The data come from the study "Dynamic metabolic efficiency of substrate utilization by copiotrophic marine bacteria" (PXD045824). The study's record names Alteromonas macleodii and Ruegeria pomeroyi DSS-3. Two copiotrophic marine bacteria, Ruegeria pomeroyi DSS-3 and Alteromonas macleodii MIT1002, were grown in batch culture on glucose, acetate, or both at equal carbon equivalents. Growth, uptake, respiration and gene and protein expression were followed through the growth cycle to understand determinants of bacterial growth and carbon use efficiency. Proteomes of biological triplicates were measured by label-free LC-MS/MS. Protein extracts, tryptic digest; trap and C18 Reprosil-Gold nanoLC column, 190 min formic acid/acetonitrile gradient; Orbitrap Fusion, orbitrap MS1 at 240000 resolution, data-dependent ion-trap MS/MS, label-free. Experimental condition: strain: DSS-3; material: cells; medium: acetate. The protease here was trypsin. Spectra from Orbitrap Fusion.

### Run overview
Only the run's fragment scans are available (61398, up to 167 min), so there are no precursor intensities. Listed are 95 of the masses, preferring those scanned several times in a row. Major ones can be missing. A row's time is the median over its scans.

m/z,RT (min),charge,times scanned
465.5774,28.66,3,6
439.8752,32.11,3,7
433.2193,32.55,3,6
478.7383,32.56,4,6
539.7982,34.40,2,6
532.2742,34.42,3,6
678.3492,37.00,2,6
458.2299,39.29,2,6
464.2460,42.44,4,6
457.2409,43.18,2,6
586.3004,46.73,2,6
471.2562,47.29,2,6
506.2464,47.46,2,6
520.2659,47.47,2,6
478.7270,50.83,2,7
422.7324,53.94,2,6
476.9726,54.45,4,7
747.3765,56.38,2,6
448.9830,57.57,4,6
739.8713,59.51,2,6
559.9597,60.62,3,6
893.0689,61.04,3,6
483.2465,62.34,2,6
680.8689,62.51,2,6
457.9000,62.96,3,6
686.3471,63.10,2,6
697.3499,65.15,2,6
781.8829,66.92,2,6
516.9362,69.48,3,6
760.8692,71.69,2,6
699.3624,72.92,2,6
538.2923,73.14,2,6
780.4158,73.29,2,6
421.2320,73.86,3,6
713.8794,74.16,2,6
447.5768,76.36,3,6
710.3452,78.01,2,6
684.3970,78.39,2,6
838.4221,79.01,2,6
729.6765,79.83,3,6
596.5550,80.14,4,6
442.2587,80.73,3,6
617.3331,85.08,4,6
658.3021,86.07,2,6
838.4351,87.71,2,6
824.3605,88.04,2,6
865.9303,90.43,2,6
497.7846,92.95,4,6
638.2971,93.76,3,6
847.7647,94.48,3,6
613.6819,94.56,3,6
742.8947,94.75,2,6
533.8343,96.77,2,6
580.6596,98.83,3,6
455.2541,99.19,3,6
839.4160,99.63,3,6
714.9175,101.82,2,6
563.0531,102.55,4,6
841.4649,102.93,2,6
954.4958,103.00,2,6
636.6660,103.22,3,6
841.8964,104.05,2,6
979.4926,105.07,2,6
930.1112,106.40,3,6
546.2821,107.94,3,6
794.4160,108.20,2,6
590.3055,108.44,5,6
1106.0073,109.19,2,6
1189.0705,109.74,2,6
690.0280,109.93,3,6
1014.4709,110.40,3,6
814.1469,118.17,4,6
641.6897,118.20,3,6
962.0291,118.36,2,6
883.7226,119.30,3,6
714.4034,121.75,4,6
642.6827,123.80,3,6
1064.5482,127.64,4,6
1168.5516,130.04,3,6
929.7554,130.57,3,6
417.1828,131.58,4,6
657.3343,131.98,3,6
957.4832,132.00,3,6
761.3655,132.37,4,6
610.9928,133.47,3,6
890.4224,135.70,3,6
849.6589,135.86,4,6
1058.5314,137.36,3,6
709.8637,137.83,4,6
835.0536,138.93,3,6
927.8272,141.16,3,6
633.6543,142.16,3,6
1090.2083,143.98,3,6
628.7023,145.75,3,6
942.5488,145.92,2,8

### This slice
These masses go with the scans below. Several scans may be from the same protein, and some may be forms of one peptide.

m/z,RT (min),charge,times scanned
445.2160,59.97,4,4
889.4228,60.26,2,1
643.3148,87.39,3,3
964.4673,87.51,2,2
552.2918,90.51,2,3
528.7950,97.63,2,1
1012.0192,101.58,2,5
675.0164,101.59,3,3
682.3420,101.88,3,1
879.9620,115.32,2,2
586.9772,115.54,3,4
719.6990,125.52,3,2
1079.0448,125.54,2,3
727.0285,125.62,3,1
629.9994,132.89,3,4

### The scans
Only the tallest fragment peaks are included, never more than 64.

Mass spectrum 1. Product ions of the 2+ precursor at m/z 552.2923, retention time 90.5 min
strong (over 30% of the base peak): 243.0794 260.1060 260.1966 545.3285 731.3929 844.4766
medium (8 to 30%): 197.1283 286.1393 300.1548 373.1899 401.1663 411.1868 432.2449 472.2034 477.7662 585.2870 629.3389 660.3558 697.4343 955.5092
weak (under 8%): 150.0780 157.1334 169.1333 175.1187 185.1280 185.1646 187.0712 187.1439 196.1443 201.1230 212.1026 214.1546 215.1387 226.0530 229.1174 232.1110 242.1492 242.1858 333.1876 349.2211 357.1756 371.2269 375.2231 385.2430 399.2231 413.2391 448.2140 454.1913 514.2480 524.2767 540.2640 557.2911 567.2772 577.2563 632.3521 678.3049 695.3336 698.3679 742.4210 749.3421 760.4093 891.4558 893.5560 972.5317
Marked peaks: 260.1966 y(2) +IK | 375.2231 y(3) +D | 432.2449 y(4) +G | 545.3285 y(5) +L | 660.3558 y(6) +D | 731.3929 y(7) +A | 844.4766 y(8) +I | 972.5317 y(9) +Q | 260.1060 b(2) +MQ | 373.1899 b(3) +I | 242.1858 y(2)-18 | 955.5092 y(9)-17 | 477.7662 y(9)-18^2 | 243.0794 b(2)-17 | 232.1110 a(2) | 157.1334 int(IA-28) | 185.1280 int(IA) | 187.0712 int(AD) | 201.1230 int(DL-28) | 214.1546 int(QI-28) | 229.1174 int(DL) | 242.1492 int(QI) | 286.1393 int(DLG) | 300.1548 int(IAD) | 357.1756 int(ADLG) | 399.2231 int(LGDI) | 401.1663 int(DLGD) | 413.2391 int(IADL)
Peptide call: MQIADLGDIK [high]

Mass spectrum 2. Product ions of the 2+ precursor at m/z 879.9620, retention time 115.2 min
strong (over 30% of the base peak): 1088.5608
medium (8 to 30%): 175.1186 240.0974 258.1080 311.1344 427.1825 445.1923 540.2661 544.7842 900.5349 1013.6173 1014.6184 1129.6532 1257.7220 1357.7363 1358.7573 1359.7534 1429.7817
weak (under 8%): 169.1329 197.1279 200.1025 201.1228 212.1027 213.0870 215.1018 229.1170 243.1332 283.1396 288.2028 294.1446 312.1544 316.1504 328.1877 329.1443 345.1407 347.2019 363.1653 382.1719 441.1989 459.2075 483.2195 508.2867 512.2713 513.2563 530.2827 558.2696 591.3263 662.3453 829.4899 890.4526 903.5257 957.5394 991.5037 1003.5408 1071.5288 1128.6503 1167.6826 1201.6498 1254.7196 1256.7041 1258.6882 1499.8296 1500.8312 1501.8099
Marked peaks: 175.1186 y(1) +R | 991.5037 y(8) | 1088.5608 y(9) +P | 544.7842 y(9)^2 | 1201.6498 y(10) +I | 445.1923 b(4) | 558.2696 b(5) +L | 1071.5288 y(9)-17 | 213.0870 b(2)-18 | 312.1544 b(3)-18 | 427.1825 b(4)-18 | 540.2661 b(5)-18 | 530.2827 a(5) | 316.1504 int(TVD) | 328.1877 int(VDL) | 363.1653 int(SQF)
Peptide call: ETVDLIPGSQFHLFR [fairly high]
Further peaks fit a co-eluting peptide: EQAATQDLPVLMLTAR (2+), giving 258.1080 b(2) | 329.1443 b(3) | 347.2019 y(3) | 591.3263 y(5) | 900.5349 y(8) | 1013.6173 y(9) | 1256.7041 y(11) | 1499.8296 y(14)

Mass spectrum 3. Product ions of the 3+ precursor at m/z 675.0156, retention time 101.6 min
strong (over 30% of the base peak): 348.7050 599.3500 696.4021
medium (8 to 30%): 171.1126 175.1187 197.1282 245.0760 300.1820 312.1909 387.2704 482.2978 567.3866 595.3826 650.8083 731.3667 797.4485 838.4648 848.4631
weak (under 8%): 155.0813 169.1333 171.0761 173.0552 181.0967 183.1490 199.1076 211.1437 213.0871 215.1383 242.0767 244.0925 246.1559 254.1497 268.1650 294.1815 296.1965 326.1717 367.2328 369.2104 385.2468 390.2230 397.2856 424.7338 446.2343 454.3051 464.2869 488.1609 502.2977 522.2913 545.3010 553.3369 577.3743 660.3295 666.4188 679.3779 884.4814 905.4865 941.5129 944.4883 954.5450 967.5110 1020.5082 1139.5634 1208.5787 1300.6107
Marked peaks: 175.1187 y(1) +R | 387.2704 y(3) +LV | 502.2977 y(4) +D | 599.3500 y(5) +P | 300.1820 y(5)^2 | 696.4021 y(6) +P | 348.7050 y(6)^2 | 797.4485 y(7) +T | 884.4814 y(8) +S | 941.5129 y(9) +G | 1300.6107 y(12) +DED | 650.8083 y(12)^2 | 211.1437 b(2) +LP | 312.1909 b(3) +T | 482.2978 b(5) +LG | 595.3826 b(6) +I | 666.4188 b(7) +A | 838.4648 b(9) +GD | 967.5110 b(10) +E | 1139.5634 b(12) +DG | 679.3779 y(6)-17 | 390.2230 y(7)-18^2 | 294.1815 b(3)-18 | 464.2869 b(5)-18 | 577.3743 b(6)-18 | 1208.5787 b(13)-18 | 183.1490 a(2) | 454.3051 a(5) | 567.3866 a(6) | 171.1126 int(LG) | 173.0552 int(GD) | 181.0967 int(PT-18) | 197.1282 int(TL-18) | 199.1076 int(PT) | 213.0871 int(PD) | 215.1383 int(TL) | 244.0925 int(AGD) | 245.0760 int(DE) | 326.1717 int(PDL) | 369.2104 int(PTLG) | 385.2468 int(TLGI) | 522.2913 int(PPDLV) | 553.3369 int(PTLGIA)
Peptide call: LPTLGIAGDEDGSTPPDLVR [high]

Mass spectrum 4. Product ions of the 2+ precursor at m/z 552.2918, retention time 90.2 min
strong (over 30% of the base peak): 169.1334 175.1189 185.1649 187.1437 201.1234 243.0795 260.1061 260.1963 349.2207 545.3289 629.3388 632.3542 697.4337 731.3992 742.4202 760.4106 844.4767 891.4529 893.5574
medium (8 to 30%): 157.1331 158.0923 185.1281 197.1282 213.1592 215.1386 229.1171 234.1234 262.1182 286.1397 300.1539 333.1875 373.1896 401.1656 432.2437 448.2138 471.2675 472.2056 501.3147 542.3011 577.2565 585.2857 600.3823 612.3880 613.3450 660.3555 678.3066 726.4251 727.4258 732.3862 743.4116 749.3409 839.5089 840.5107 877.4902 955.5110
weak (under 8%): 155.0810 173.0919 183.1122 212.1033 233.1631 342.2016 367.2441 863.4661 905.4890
Same precursor as scan 1 and at about the same time. Recurring here: scan 1's b(2), b(3), y(2), y(4), y(5), y(6), y(7) and y(8).
Marked peaks: 260.1963 y(2) +IK | 432.2437 y(4) +GD | 545.3289 y(5) +L | 660.3555 y(6) +D | 731.3992 y(7) +A | 844.4767 y(8) +I | 260.1061 b(2) +MQ | 373.1896 b(3) +I | 955.5110 y(9)-17 | 243.0795 b(2)-17 | 286.1397 int(DLG) | 300.1539 int(IAD) | 401.1656 int(DLGD)
Peptide call: MQIADLGDIK [high]

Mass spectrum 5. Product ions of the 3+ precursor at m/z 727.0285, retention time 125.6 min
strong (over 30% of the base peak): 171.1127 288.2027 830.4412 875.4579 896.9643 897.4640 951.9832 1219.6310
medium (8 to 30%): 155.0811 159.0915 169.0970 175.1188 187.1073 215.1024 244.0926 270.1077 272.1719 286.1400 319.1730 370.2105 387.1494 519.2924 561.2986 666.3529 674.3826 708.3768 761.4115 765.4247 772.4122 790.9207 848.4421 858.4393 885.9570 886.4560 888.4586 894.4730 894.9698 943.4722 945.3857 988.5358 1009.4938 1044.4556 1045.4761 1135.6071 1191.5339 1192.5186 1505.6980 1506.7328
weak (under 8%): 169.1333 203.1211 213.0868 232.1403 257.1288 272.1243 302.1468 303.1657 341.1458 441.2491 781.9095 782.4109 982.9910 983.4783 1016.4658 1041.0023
Marked peaks: 175.1188 y(1) +R | 288.2027 y(2) +L | 561.2986 y(5) +GTD | 674.3826 y(6) +L | 761.4115 y(7) +S | 875.4579 y(8) +N | 988.5358 y(9) +I | 1135.6071 y(10) +F | 848.4421 y(16)^2 | 896.9643 y(17)^2 +P | 982.9910 y(19)^2 +GD | 215.1024 b(2) +VD | 272.1243 b(3) +G | 387.1494 b(4) +D | 945.3857 b(10) | 1044.4556 b(11) +V | 1191.5339 b(12) +F | 1505.6980 b(15) +INS | 858.4393 y(8)-17 | 888.4586 y(17)-17^2 | 187.1073 a(2) | 1016.4658 a(11) | 270.1077 int(GDP) | 897.4640 y(17)^2 isotope
Peptide call: VDGDPDGAPVVFINSLGTDLR with a sodium ion in place of a proton (+21.982 Da); the site is not settled [fairly high]

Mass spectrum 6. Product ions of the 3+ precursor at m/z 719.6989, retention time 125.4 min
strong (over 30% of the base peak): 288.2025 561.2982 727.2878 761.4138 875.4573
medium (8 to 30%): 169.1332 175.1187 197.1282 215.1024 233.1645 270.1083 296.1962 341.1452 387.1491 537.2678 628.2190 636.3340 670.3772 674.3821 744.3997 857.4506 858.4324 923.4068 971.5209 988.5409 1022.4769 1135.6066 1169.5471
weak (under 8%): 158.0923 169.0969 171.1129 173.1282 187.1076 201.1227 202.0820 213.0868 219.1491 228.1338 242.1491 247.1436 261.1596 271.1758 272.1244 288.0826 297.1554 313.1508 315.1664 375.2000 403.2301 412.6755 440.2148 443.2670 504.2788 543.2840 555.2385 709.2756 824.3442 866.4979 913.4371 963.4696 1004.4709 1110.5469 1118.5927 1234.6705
Against scan 5, this peptide measures about 21.99 Da lighter. Recurring here: that scan's y(1), y(2), y(5), y(6), y(7), y(8), y(9) and y(10). Moved by the same mass: scan 5's b(10) to 923.4068, b(11) to 1022.4769, b(12) to 1169.5471.
Marked peaks: 175.1187 y(1) +R | 288.2025 y(2) +L | 403.2301 y(3) +D | 504.2788 y(4) +T | 561.2982 y(5) +G | 674.3821 y(6) +L | 761.4138 y(7) +S | 875.4573 y(8) +N | 988.5409 y(9) +I | 1135.6066 y(10) +F | 1234.6705 y(11) +V | 215.1024 b(2) +VD | 272.1244 b(3) +G | 387.1491 b(4) +D | 727.2878 b(8) | 824.3442 b(9) +P | 923.4068 b(10) +V | 1022.4769 b(11) +V | 1169.5471 b(12) +F | 158.0923 y(1)-17 | 271.1758 y(2)-17 | 543.2840 y(5)-18 | 857.4506 y(8)-18 | 858.4324 y(8)-17 | 971.5209 y(9)-17 | 1118.5927 y(10)-17 | 709.2756 b(8)-18 | 1004.4709 b(11)-18 | 187.1076 a(2) | 169.0969 int(AP) | 169.1332 int(PV-28) | 171.1129 int(LG) | 173.1282 int(SL-28) | 197.1282 int(PV) | 201.1227 int(SL) | 202.0820 int(NS) | 213.0868 int(DP) | 219.1491 int(VF-28) | 228.1338 int(IN) | 233.1645 int(FI-28) | 247.1436 int(VF) | 261.1596 int(FI) | 270.1083 int(GDP) | 288.0826 int(DGD) | 296.1962 int(PVV) | 297.1554 int(INS-18) | 315.1664 int(INS) | 341.1452 int(PDGA) | 375.2000 int(FIN) | 443.2670 int(PVVF) | 537.2678 int(PDGAPV)
Peptide call: VDGDPDGAPVVFINSLGTDLR [high]

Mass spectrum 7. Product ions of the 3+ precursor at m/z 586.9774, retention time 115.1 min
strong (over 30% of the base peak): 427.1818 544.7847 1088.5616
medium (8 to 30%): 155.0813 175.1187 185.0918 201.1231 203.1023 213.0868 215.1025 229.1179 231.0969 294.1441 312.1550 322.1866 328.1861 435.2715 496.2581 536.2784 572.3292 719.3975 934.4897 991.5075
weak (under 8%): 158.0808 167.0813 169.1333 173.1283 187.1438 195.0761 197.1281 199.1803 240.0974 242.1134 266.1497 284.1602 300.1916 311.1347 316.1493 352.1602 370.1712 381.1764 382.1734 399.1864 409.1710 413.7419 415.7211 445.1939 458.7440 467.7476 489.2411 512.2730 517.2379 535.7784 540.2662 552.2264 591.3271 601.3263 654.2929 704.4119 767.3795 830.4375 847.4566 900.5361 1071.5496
Same neutral mass as scan 2, at another charge and at about the same time. The peaks in common include scan 2's b(4), y(1), y(8), y(9) and y(9)^2.
Marked peaks: 175.1187 y(1) +R | 322.1866 y(2) +F | 435.2715 y(3) +L | 572.3292 y(4) +H | 719.3975 y(5) +F | 847.4566 y(6) +Q | 934.4897 y(7) +S | 467.7476 y(7)^2 | 991.5075 y(8) +G | 496.2581 y(8)^2 | 1088.5616 y(9) +P | 544.7847 y(9)^2 | 601.3263 y(10)^2 +I | 231.0969 b(2) +ET | 445.1939 b(4) +VD | 830.4375 y(6)-17 | 415.7211 y(6)-17^2 | 458.7440 y(7)-18^2 | 535.7784 y(9)-18^2 | 213.0868 b(2)-18 | 312.1550 b(3)-18 | 427.1818 b(4)-18 | 540.2662 b(5)-18 | 203.1023 a(2) | 155.0813 int(PG) | 173.1283 int(TV-28) | 201.1231 int(TV) | 215.1025 int(VD) | 229.1179 int(DL) | 242.1134 int(PGS) | 316.1493 int(TVD) | 328.1861 int(VDL) | 370.1712 int(PGSQ) | 517.2379 int(PGSQF) | 536.2784 y(9)-18^2 isotope
Peptide call: ETVDLIPGSQFHLFR [high]

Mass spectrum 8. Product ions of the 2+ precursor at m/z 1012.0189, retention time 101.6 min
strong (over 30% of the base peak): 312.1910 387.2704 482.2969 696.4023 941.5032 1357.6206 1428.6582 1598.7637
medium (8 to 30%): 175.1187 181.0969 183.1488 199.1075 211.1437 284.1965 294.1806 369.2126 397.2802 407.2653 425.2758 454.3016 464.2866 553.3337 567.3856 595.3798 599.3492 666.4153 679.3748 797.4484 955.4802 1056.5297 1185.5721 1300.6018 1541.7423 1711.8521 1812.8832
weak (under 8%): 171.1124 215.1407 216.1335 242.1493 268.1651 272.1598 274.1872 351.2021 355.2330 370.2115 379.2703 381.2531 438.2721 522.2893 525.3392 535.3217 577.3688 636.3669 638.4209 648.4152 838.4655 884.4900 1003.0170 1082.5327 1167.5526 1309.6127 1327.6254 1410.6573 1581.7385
The same neutral mass as scan 3, at another charge and at about the same time. Shared peaks include scan 3's y(1), y(3), y(5), y(6), y(7), y(8), y(9) and y(12).
Marked peaks: 175.1187 y(1) +R | 274.1872 y(2) +V | 387.2704 y(3) +L | 599.3492 y(5) +PD | 696.4023 y(6) +P | 797.4484 y(7) +T | 884.4900 y(8) +S | 941.5032 y(9) +G | 1056.5297 y(10) +D | 1185.5721 y(11) +E | 1300.6018 y(12) +D | 1357.6206 y(13) +G | 1428.6582 y(14) +A | 1541.7423 y(15) +I | 1598.7637 y(16) +G | 1711.8521 y(17) +L | 1812.8832 y(18) +T | 955.4802 y(19)^2 +P | 211.1437 b(2) +LP | 312.1910 b(3) +T | 425.2758 b(4) +L | 482.2969 b(5) +G | 595.3798 b(6) +I | 666.4153 b(7) +A | 838.4655 b(9) +GD | 1082.5327 b(11) +ED | 1327.6254 b(14) +GST | 679.3748 y(6)-17 | 1167.5526 y(11)-18 | 1410.6573 y(14)-18 | 1581.7385 y(16)-17 | 294.1806 b(3)-18 | 407.2653 b(4)-18 | 464.2866 b(5)-18 | 577.3688 b(6)-18 | 1309.6127 b(14)-18 | 183.1488 a(2) | 284.1965 a(3) | 397.2802 a(4) | 454.3016 a(5) | 567.3856 a(6) | 638.4209 a(7) | 1003.0170 precursor-18^2 | 171.1124 int(LG) | 181.0969 int(PT-18) | 199.1075 int(PT) | 215.1407 int(TL) | 242.1493 int(GIA) | 272.1598 int(TLG) | 355.2330 int(LGIA) | 369.2126 int(PTLG) | 522.2893 int(PPDLV) | 553.3337 int(PTLGIA)
Peptide call: LPTLGIAGDEDGSTPPDLVR [high]

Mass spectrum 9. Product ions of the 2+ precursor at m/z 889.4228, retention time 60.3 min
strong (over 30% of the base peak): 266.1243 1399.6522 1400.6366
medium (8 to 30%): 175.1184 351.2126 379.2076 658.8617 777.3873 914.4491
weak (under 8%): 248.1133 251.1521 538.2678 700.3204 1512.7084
Marked peaks: 175.1184 y(1) +R | 538.2678 y(4) +YAE | 777.3873 y(7) +PAA | 914.4491 y(8) +H | 1399.6522 y(12) | 700.3204 y(12)^2 | 1512.7084 y(13) +L | 266.1243 b(3) +AGH | 379.2076 b(4) +L | 248.1133 b(3)-18 | 351.2126 a(4) | 251.1521 int(HL)
Peptide call: AGHLPC(cam)VEHPAAYAER [fairly high]

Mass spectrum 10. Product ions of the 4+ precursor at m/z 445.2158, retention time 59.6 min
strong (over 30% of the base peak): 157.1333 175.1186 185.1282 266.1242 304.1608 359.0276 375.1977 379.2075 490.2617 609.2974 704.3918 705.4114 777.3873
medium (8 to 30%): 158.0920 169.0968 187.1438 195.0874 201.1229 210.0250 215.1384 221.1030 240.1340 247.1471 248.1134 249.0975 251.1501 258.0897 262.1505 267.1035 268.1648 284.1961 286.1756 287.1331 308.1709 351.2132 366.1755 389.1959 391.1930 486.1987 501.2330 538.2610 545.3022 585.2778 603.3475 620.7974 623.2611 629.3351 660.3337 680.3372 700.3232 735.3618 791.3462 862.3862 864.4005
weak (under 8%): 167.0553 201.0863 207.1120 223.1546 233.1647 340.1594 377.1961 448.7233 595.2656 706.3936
The same neutral mass as scan 9, at another charge. Recurring here: scan 9's b(3), b(4), y(1), y(4), y(7) and y(12)^2.
Marked peaks: 175.1186 y(1) +R | 304.1608 y(2) +E | 375.1977 y(3) +A | 538.2610 y(4) +Y | 609.2974 y(5) +A | 680.3372 y(6) +A | 777.3873 y(7) +P | 389.1959 y(7)^2 | 700.3232 y(12)^2 | 266.1242 b(3) +AGH | 379.2075 b(4) +L | 735.3618 b(7) +PC(cam)V | 864.4005 b(8) +E | 501.2330 b(9)^2 +H | 585.2778 b(11)^2 +PA | 620.7974 b(12)^2 +A | 158.0920 y(1)-17 | 287.1331 y(2)-17 | 448.7233 y(8)-18^2 | 248.1134 b(3)-18 | 351.2132 a(4) | 169.0968 int(PA) | 195.0874 int(GH) | 201.0863 int(AE) | 223.1546 int(HL-28) | 240.1340 int(PAA) | 251.1501 int(HL) | 258.0897 int(PC(cam)) | 308.1709 int(GHL) | 366.1755 int(VEH) | 486.1987 int(PC(cam)VE) | 623.2611 int(PC(cam)VEH)
Peptide call: AGHLPC(cam)VEHPAAYAER [high]

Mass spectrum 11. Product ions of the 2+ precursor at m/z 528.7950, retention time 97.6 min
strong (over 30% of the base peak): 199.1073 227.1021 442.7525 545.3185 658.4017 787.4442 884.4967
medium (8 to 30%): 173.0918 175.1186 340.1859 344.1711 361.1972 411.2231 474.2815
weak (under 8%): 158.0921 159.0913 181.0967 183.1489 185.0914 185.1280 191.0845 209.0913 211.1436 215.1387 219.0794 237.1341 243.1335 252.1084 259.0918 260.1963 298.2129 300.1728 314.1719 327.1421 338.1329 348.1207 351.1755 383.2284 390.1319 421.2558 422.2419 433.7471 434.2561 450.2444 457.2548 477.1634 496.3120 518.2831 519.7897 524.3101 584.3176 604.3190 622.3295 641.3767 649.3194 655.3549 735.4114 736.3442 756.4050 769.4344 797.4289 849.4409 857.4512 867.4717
Marked peaks: 175.1186 y(1) +R | 361.1972 y(2) +W | 474.2815 y(3) +L | 545.3185 y(4) +A | 658.4017 y(5) +L | 787.4442 y(6) +E | 884.4967 y(7) +P | 442.7525 y(7)^2 | 173.0918 b(2) +AT | 158.0921 y(1)-17 | 344.1711 y(2)-17 | 457.2548 y(3)-17 | 641.3767 y(5)-17 | 769.4344 y(6)-18 | 867.4717 y(7)-17 | 433.7471 y(7)-18^2 | 519.7897 precursor-18^2 | 181.0967 int(TP-18) | 185.1280 int(LA) | 199.1073 int(TP) | 209.0913 int(PE-18) | 215.1387 int(EL-28) | 227.1021 int(PE) | 243.1335 int(EL) | 298.2129 int(LAL) | 300.1728 int(LW) | 314.1719 int(ELA) | 340.1859 int(PEL) | 411.2231 int(PELA) | 524.3101 int(PELAL) | 159.0913 immonium W
Peptide call: ATPELALWR [high]

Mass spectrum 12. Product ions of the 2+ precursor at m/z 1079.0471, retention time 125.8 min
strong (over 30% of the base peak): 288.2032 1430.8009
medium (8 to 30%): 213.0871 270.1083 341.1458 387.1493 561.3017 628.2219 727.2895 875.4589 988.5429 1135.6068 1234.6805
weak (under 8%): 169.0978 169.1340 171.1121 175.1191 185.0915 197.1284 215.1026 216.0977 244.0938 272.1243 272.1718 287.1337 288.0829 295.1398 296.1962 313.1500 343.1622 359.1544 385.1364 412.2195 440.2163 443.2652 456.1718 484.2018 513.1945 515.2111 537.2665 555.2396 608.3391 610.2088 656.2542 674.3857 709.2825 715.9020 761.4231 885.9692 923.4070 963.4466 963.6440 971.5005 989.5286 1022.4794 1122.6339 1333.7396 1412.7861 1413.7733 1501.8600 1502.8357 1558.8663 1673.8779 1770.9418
Same neutral mass as scan 6, in a different charge state and at about the same time. Recurring here: that scan's y(2), y(5), y(6), y(7), y(8), y(9), y(10) and y(11).
Marked peaks: 175.1191 y(1) +R | 288.2032 y(2) +L | 561.3017 y(5) +GTD | 674.3857 y(6) +L | 761.4231 y(7) +S | 875.4589 y(8) +N | 988.5429 y(9) +I | 1135.6068 y(10) +F | 1234.6805 y(11) +V | 1333.7396 y(12) +V | 1430.8009 y(13) +P | 715.9020 y(13)^2 | 1501.8600 y(14) +A | 1558.8663 y(15) +G | 1673.8779 y(16) +D | 1770.9418 y(17) +P | 885.9692 y(17)^2 | 215.1026 b(2) +VD | 272.1243 b(3) +G | 387.1493 b(4) +D | 484.2018 b(5) +P | 656.2542 b(7) +DG | 727.2895 b(8) +A | 923.4070 b(10) +PV | 1022.4794 b(11) +V | 971.5005 y(9)-17 | 1412.7861 y(13)-18 | 1413.7733 y(13)-17 | 709.2825 b(8)-18 | 359.1544 a(4) | 169.0978 int(AP) | 169.1340 int(PV-28) | 171.1121 int(LG) | 185.0915 int(DP-28) | 197.1284 int(PV) | 213.0871 int(DP) | 244.0938 int(DGA) | 270.1083 int(GDP) | 288.0829 int(DGD) | 296.1962 int(PVV) | 341.1458 int(PDGA) | 385.1364 int(DGDP) | 443.2652 int(PVVF) | 537.2665 int(PDGAPV)
Peptide call: VDGDPDGAPVVFINSLGTDLR [high]

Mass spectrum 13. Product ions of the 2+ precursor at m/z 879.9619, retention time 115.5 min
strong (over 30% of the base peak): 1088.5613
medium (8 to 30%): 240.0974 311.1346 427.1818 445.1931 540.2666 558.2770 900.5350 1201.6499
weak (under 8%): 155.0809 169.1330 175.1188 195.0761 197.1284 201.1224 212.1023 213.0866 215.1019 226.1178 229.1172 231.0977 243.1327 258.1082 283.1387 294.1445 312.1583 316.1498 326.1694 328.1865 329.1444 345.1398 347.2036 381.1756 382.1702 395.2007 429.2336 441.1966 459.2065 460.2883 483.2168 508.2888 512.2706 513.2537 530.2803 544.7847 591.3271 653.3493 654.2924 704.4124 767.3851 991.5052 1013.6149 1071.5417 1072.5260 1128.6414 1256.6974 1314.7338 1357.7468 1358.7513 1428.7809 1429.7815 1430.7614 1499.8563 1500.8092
The same precursor as scan 2 and at about the same time. Shared peaks include that scan's b(4), b(5), y(1), y(8), y(9), y(9)^2 and y(10).
Marked peaks: 175.1188 y(1) +R | 991.5052 y(8) | 1088.5613 y(9) +P | 544.7847 y(9)^2 | 1201.6499 y(10) +I | 1314.7338 y(11) +L | 231.0977 b(2) +ET | 445.1931 b(4) +VD | 558.2770 b(5) +L | 1071.5417 y(9)-17 | 213.0866 b(2)-18 | 312.1583 b(3)-18 | 427.1818 b(4)-18 | 540.2666 b(5)-18 | 653.3493 b(6)-18 | 530.2803 a(5) | 155.0809 int(PG) | 201.1224 int(TV) | 215.1019 int(VD) | 229.1172 int(DL) | 316.1498 int(TVD) | 328.1865 int(VDL) | 429.2336 int(TVDL)
Peptide call: ETVDLIPGSQFHLFR [high]
Further peaks fit a co-eluting peptide: EQAATQDLPVLMLTAR (2+), giving 258.1082 b(2) | 329.1444 b(3) | 347.2036 y(3) | 460.2883 y(4) | 591.3271 y(5) | 704.4124 y(6) | 900.5350 y(8) | 1013.6149 y(9) | 1128.6414 y(10) | 1256.6974 y(11) | 1357.7468 y(12) | 1428.7809 y(13)

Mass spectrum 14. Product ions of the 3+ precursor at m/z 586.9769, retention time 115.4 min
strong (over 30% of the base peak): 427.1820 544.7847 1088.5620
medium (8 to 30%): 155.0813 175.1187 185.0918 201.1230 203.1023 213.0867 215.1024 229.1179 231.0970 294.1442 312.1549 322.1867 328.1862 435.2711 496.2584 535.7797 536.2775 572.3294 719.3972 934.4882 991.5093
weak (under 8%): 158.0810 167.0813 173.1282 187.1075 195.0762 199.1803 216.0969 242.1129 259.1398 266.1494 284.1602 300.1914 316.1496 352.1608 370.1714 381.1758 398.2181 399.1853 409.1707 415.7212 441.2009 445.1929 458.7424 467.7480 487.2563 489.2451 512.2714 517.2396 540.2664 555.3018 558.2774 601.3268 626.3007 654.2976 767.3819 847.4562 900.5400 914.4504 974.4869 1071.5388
Same neutral mass as scan 13, at another charge and at about the same time. Recurring here: scan 13's b(2), b(4), b(5), y(1), y(8), y(9) and y(9)^2.
Marked peaks: 175.1187 y(1) +R | 322.1867 y(2) +F | 435.2711 y(3) +L | 572.3294 y(4) +H | 719.3972 y(5) +F | 847.4562 y(6) +Q | 934.4882 y(7) +S | 467.7480 y(7)^2 | 991.5093 y(8) +G | 496.2584 y(8)^2 | 1088.5620 y(9) +P | 544.7847 y(9)^2 | 601.3268 y(10)^2 +I | 231.0970 b(2) +ET | 445.1929 b(4) +VD | 558.2774 b(5) +L | 555.3018 y(4)-17 | 415.7212 y(6)-17^2 | 458.7424 y(7)-18^2 | 974.4869 y(8)-17 | 487.2563 y(8)-18^2 | 1071.5388 y(9)-17 | 535.7797 y(9)-18^2 | 213.0867 b(2)-18 | 312.1549 b(3)-18 | 427.1820 b(4)-18 | 540.2664 b(5)-18 | 203.1023 a(2) | 155.0813 int(PG) | 173.1282 int(TV-28) | 187.1075 int(VD-28) | 201.1230 int(TV) | 215.1024 int(VD) | 216.0969 int(SQ) | 229.1179 int(DL) | 242.1129 int(PGS) | 316.1496 int(TVD) | 328.1862 int(VDL) | 370.1714 int(PGSQ) | 398.2181 int(FHL) | 517.2396 int(PGSQF) | 654.2976 int(PGSQFH) | 536.2775 y(9)-18^2 isotope
Peptide call: ETVDLIPGSQFHLFR [high]

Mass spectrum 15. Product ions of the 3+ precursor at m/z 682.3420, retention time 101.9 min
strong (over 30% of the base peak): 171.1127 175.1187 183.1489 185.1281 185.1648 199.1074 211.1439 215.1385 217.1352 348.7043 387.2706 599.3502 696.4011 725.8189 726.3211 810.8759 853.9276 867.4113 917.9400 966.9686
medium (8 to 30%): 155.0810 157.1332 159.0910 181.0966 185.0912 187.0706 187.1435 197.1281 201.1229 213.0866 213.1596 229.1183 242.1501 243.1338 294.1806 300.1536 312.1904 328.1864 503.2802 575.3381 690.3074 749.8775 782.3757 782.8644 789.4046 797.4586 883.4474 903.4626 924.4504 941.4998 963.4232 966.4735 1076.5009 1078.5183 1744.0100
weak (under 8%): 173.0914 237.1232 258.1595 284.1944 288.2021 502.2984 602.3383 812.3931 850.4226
Against scan 3, this peptide measures about 21.98 Da heavier. The peaks in common include scan 3's y(1), y(3), y(4), y(5), y(6), y(6)^2, y(7) and y(9).
Marked peaks: 175.1187 y(1) +R | 387.2706 y(3) +LV | 502.2984 y(4) +D | 599.3502 y(5) +P | 696.4011 y(6) +P | 348.7043 y(6)^2 | 797.4586 y(7) +T | 941.4998 y(9) +GS | 1078.5183 y(10) +D(na) | 690.3074 y(13)^2 +GDE | 725.8189 y(14)^2 +A | 782.3757 y(15)^2 +I | 810.8759 y(16)^2 +G | 867.4113 y(17)^2 +L | 917.9400 y(18)^2 +T | 966.4735 y(19)^2 +P | 211.1439 b(2) +LP | 312.1904 b(3) +T | 294.1806 b(3)-18 | 183.1489 a(2) | 284.1944 a(3) | 157.1332 int(IA-28) | 171.1127 int(LG) | 181.0966 int(PT-18) | 185.0912 int(PD-28) | 185.1281 int(IA) | 185.1648 int(LV-28) | 187.1435 int(TL-28) | 197.1281 int(TL-18) | 199.1074 int(PT) | 201.1229 int(DL-28) | 213.0866 int(PD) | 213.1596 int(LV) | 215.1385 int(TL) | 229.1183 int(DL) | 242.1501 int(GIA) | 328.1864 int(DLV) | 726.3211 y(14)^2 isotope
Peptide call: LPTLGIAGDEDGSTPPDLVR with a sodium ion in place of a proton (+21.982 Da); the site is not settled [fairly high]

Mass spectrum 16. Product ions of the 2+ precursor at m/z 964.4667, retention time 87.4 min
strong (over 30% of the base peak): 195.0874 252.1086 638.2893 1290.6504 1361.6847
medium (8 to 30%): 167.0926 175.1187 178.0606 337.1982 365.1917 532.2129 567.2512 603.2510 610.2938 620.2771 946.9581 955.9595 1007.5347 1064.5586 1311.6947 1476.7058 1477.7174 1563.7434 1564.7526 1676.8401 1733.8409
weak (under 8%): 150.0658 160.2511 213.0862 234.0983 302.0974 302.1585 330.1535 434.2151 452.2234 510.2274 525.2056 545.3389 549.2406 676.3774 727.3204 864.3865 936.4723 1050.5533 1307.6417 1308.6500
Marked peaks: 175.1187 y(1) +R | 545.3389 y(5) | 676.3774 y(6) +M | 1007.5347 y(9) +PYA | 1064.5586 y(10) +G | 1290.6504 y(12) +PE | 1361.6847 y(13) +A | 1476.7058 y(14) +D | 1563.7434 y(15) +S | 1676.8401 y(16) +L | 1733.8409 y(17) +G | 195.0874 b(2) +GH | 252.1086 b(3) +G | 365.1917 b(4) +L | 452.2234 b(5) +S | 567.2512 b(6) +D | 638.2893 b(7) +A | 864.3865 b(9) +PE | 234.0983 b(3)-18 | 434.2151 b(5)-18 | 549.2406 b(6)-18 | 620.2771 b(7)-18 | 167.0926 a(2) | 337.1982 a(4) | 610.2938 a(7) | 955.9595 precursor-17^2 | 1477.7174 y(14) isotope | 1564.7526 y(15) isotope
Peptide call: GHGLSDAPEGPYAMGTLVR [high]

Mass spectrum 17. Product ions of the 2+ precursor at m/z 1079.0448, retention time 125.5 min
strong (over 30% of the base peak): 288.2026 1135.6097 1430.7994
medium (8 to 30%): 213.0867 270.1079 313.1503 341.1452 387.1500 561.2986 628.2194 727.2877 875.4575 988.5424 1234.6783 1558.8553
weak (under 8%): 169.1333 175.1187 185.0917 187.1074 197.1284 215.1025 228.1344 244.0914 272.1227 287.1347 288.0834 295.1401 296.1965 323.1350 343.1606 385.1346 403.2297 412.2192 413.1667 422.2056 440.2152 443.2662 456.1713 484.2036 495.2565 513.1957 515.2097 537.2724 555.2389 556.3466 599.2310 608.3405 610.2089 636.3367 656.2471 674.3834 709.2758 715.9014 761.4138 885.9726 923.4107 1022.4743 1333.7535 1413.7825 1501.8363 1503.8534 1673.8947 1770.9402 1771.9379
The same neutral mass as scan 6, in a different charge state and at about the same time. Shared peaks include that scan's y(3), y(5), y(6), y(7), y(8), y(9), y(10) and y(11).
Marked peaks: 175.1187 y(1) +R | 288.2026 y(2) +L | 403.2297 y(3) +D | 561.2986 y(5) +GT | 674.3834 y(6) +L | 761.4138 y(7) +S | 875.4575 y(8) +N | 988.5424 y(9) +I | 1135.6097 y(10) +F | 1234.6783 y(11) +V | 1333.7535 y(12) +V | 1430.7994 y(13) +P | 715.9014 y(13)^2 | 1501.8363 y(14) +A | 1558.8553 y(15) +G | 1673.8947 y(16) +D | 1770.9402 y(17) +P | 885.9726 y(17)^2 | 215.1025 b(2) +VD | 272.1227 b(3) +G | 387.1500 b(4) +D | 484.2036 b(5) +P | 599.2310 b(6) +D | 656.2471 b(7) +G | 727.2877 b(8) +A | 923.4107 b(10) +PV | 1022.4743 b(11) +V | 1413.7825 y(13)-17 | 709.2758 b(8)-18 | 187.1074 a(2) | 169.1333 int(PV-28) | 185.0917 int(DP-28) | 197.1284 int(PV) | 213.0867 int(DP) | 228.1344 int(IN) | 244.0914 int(DGA) | 270.1079 int(GDP) | 288.0834 int(DGD) | 296.1965 int(PVV) | 341.1452 int(PDGA) | 385.1346 int(DGDP) | 443.2662 int(PVVF) | 556.3466 int(PVVFI) | 1771.9379 y(17) isotope
Peptide call: VDGDPDGAPVVFINSLGTDLR [high]

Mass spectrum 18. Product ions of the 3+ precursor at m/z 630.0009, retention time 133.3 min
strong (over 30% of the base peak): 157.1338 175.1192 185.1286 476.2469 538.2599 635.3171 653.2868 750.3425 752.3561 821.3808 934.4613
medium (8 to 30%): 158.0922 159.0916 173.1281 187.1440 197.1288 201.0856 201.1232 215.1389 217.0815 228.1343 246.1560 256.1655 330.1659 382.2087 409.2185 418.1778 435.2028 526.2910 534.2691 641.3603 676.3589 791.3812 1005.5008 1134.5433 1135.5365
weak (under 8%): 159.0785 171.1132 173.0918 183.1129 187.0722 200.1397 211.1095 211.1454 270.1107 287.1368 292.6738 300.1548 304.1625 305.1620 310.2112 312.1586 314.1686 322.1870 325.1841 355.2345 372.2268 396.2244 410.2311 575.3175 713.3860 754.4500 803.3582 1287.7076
Marked peaks: 175.1192 y(1) +R | 304.1625 y(2) +E | 435.2028 y(3) +M | 534.2691 y(4) +V | 635.3171 y(5) +T | 750.3425 y(6) +D | 821.3808 y(7) +A | 934.4613 y(8) +L | 1005.5008 y(9) +A | 1134.5433 y(10) +E | 185.1286 b(2) +IA | 256.1655 b(3) +A | 355.2345 b(4) +V | 641.3603 b(8) | 754.4500 b(9) +I | 158.0922 y(1)-17 | 287.1368 y(2)-17 | 418.1778 y(3)-17 | 157.1338 a(2) | 171.1132 int(AV) | 173.0918 int(TA) | 173.1281 int(VT-28) | 183.1129 int(VT-18) | 187.0722 int(AD) | 201.0856 int(EA) | 201.1232 int(VT) | 217.0815 int(DT) | 228.1343 int(GGI) | 300.1548 int(GIE) | 314.1686 int(IEA)
Peptide call: IAAVTAGGIEALADTVMER [high]
Further peaks fit a co-eluting peptide: ITITDLAGDGNHWAAEVVDESFR (4+), giving 215.1389 b(2) | 322.1870 y(2) | 409.2185 y(3) | 538.2599 y(4) | 653.2868 y(5) | 752.3561 y(6)

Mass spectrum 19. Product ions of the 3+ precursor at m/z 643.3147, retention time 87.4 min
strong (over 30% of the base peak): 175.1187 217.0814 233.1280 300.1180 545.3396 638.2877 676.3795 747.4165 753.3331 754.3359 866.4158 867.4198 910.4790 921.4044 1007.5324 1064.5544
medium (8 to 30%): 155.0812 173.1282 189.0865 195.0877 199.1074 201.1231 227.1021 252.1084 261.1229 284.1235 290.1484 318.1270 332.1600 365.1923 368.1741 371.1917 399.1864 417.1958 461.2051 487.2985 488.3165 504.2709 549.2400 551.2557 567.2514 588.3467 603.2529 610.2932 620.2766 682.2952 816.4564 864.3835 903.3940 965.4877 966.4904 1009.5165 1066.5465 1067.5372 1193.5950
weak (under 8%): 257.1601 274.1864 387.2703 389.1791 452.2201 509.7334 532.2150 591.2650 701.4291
Same neutral mass as scan 16, in a different charge state and at about the same time. Recurring here: scan 16's b(6), b(7), b(9), y(1), y(5), y(6), y(9) and y(10).
Marked peaks: 175.1187 y(1) +R | 274.1864 y(2) +V | 387.2703 y(3) +L | 488.3165 y(4) +T | 545.3396 y(5) +G | 676.3795 y(6) +M | 747.4165 y(7) +A | 910.4790 y(8) +Y | 1007.5324 y(9) +P | 504.2709 y(9)^2 | 1064.5544 y(10) +G | 1193.5950 y(11) +E | 867.4198 y(17)^2 | 195.0877 b(2) +GH | 252.1084 b(3) +G | 365.1923 b(4) +L | 452.2201 b(5) +S | 567.2514 b(6) +D | 638.2877 b(7) +A | 368.1741 b(8)^2 +P | 864.3835 b(9) +E | 921.4044 b(10) +G | 461.2051 b(10)^2 | 509.7334 b(11)^2 +P | 591.2650 b(12)^2 +Y | 257.1601 y(2)-17 | 549.2400 b(6)-18 | 620.2766 b(7)-18 | 903.3940 b(10)-18 | 610.2932 a(7) | 155.0812 int(GP) | 173.1282 int(LS-28) | 199.1074 int(PE-28) | 201.1231 int(LS) | 227.1021 int(PE) | 233.1280 int(PY-28) | 261.1229 int(PY) | 284.1235 int(DAP) | 332.1600 int(PYA) | 389.1791 int(GPYA)
Peptide call: GHGLSDAPEGPYAMGTLVR [high]
Further peaks fit a co-eluting peptide: SETVIAMNFDR (2+), giving 217.0814 b(2) | 318.1270 b(3) | 417.1958 b(4) | 551.2557 y(4) | 682.2952 y(5) | 753.3331 y(6) | 866.4158 y(7) | 965.4877 y(8)

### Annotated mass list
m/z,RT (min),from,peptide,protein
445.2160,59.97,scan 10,AGHLPC(cam)VEHPAAYAER,catD
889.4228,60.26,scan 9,AGHLPC(cam)VEHPAAYAER,catD
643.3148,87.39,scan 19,GHGLSDAPEGPYAMGTLVR,catD
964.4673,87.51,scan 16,GHGLSDAPEGPYAMGTLVR,catD
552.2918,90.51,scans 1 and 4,MQIADLGDIK,catD
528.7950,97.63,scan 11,ATPELALWR,catD
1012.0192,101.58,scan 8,LPTLGIAGDEDGSTPPDLVR,catD
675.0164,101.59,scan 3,LPTLGIAGDEDGSTPPDLVR,catD
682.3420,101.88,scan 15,LPTLGIAGDEDGSTPPDLVR + a sodium ion in place of a proton (+21.982 Da) (site open),catD
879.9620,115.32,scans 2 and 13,ETVDLIPGSQFHLFR,catD
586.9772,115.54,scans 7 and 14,ETVDLIPGSQFHLFR,catD
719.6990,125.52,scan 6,VDGDPDGAPVVFINSLGTDLR,catD
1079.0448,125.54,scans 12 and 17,VDGDPDGAPVVFINSLGTDLR,catD
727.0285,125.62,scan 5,"VDGDPDGAPVVFINSLGTDLR and a sodium ion in place of a proton (+21.982 Da), position not fixed by the fragments",catD
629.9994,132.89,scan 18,IAAVTAGGIEALADTVMER,catD

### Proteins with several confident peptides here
- Scans 1, 2, 3, 4, 5, 6, 7, 8, 9, 10, 11, 12, 13, 14, 15, 16, 17, 18 and 19: 8 peptides of 3-oxoadipate enol-lactone hydrolase (catD, Q5LKE7). These scans cover residues 1-10, 15-35, 57-75, 134-152, 160-168, 200-234 and 236-251 of its 262 residues.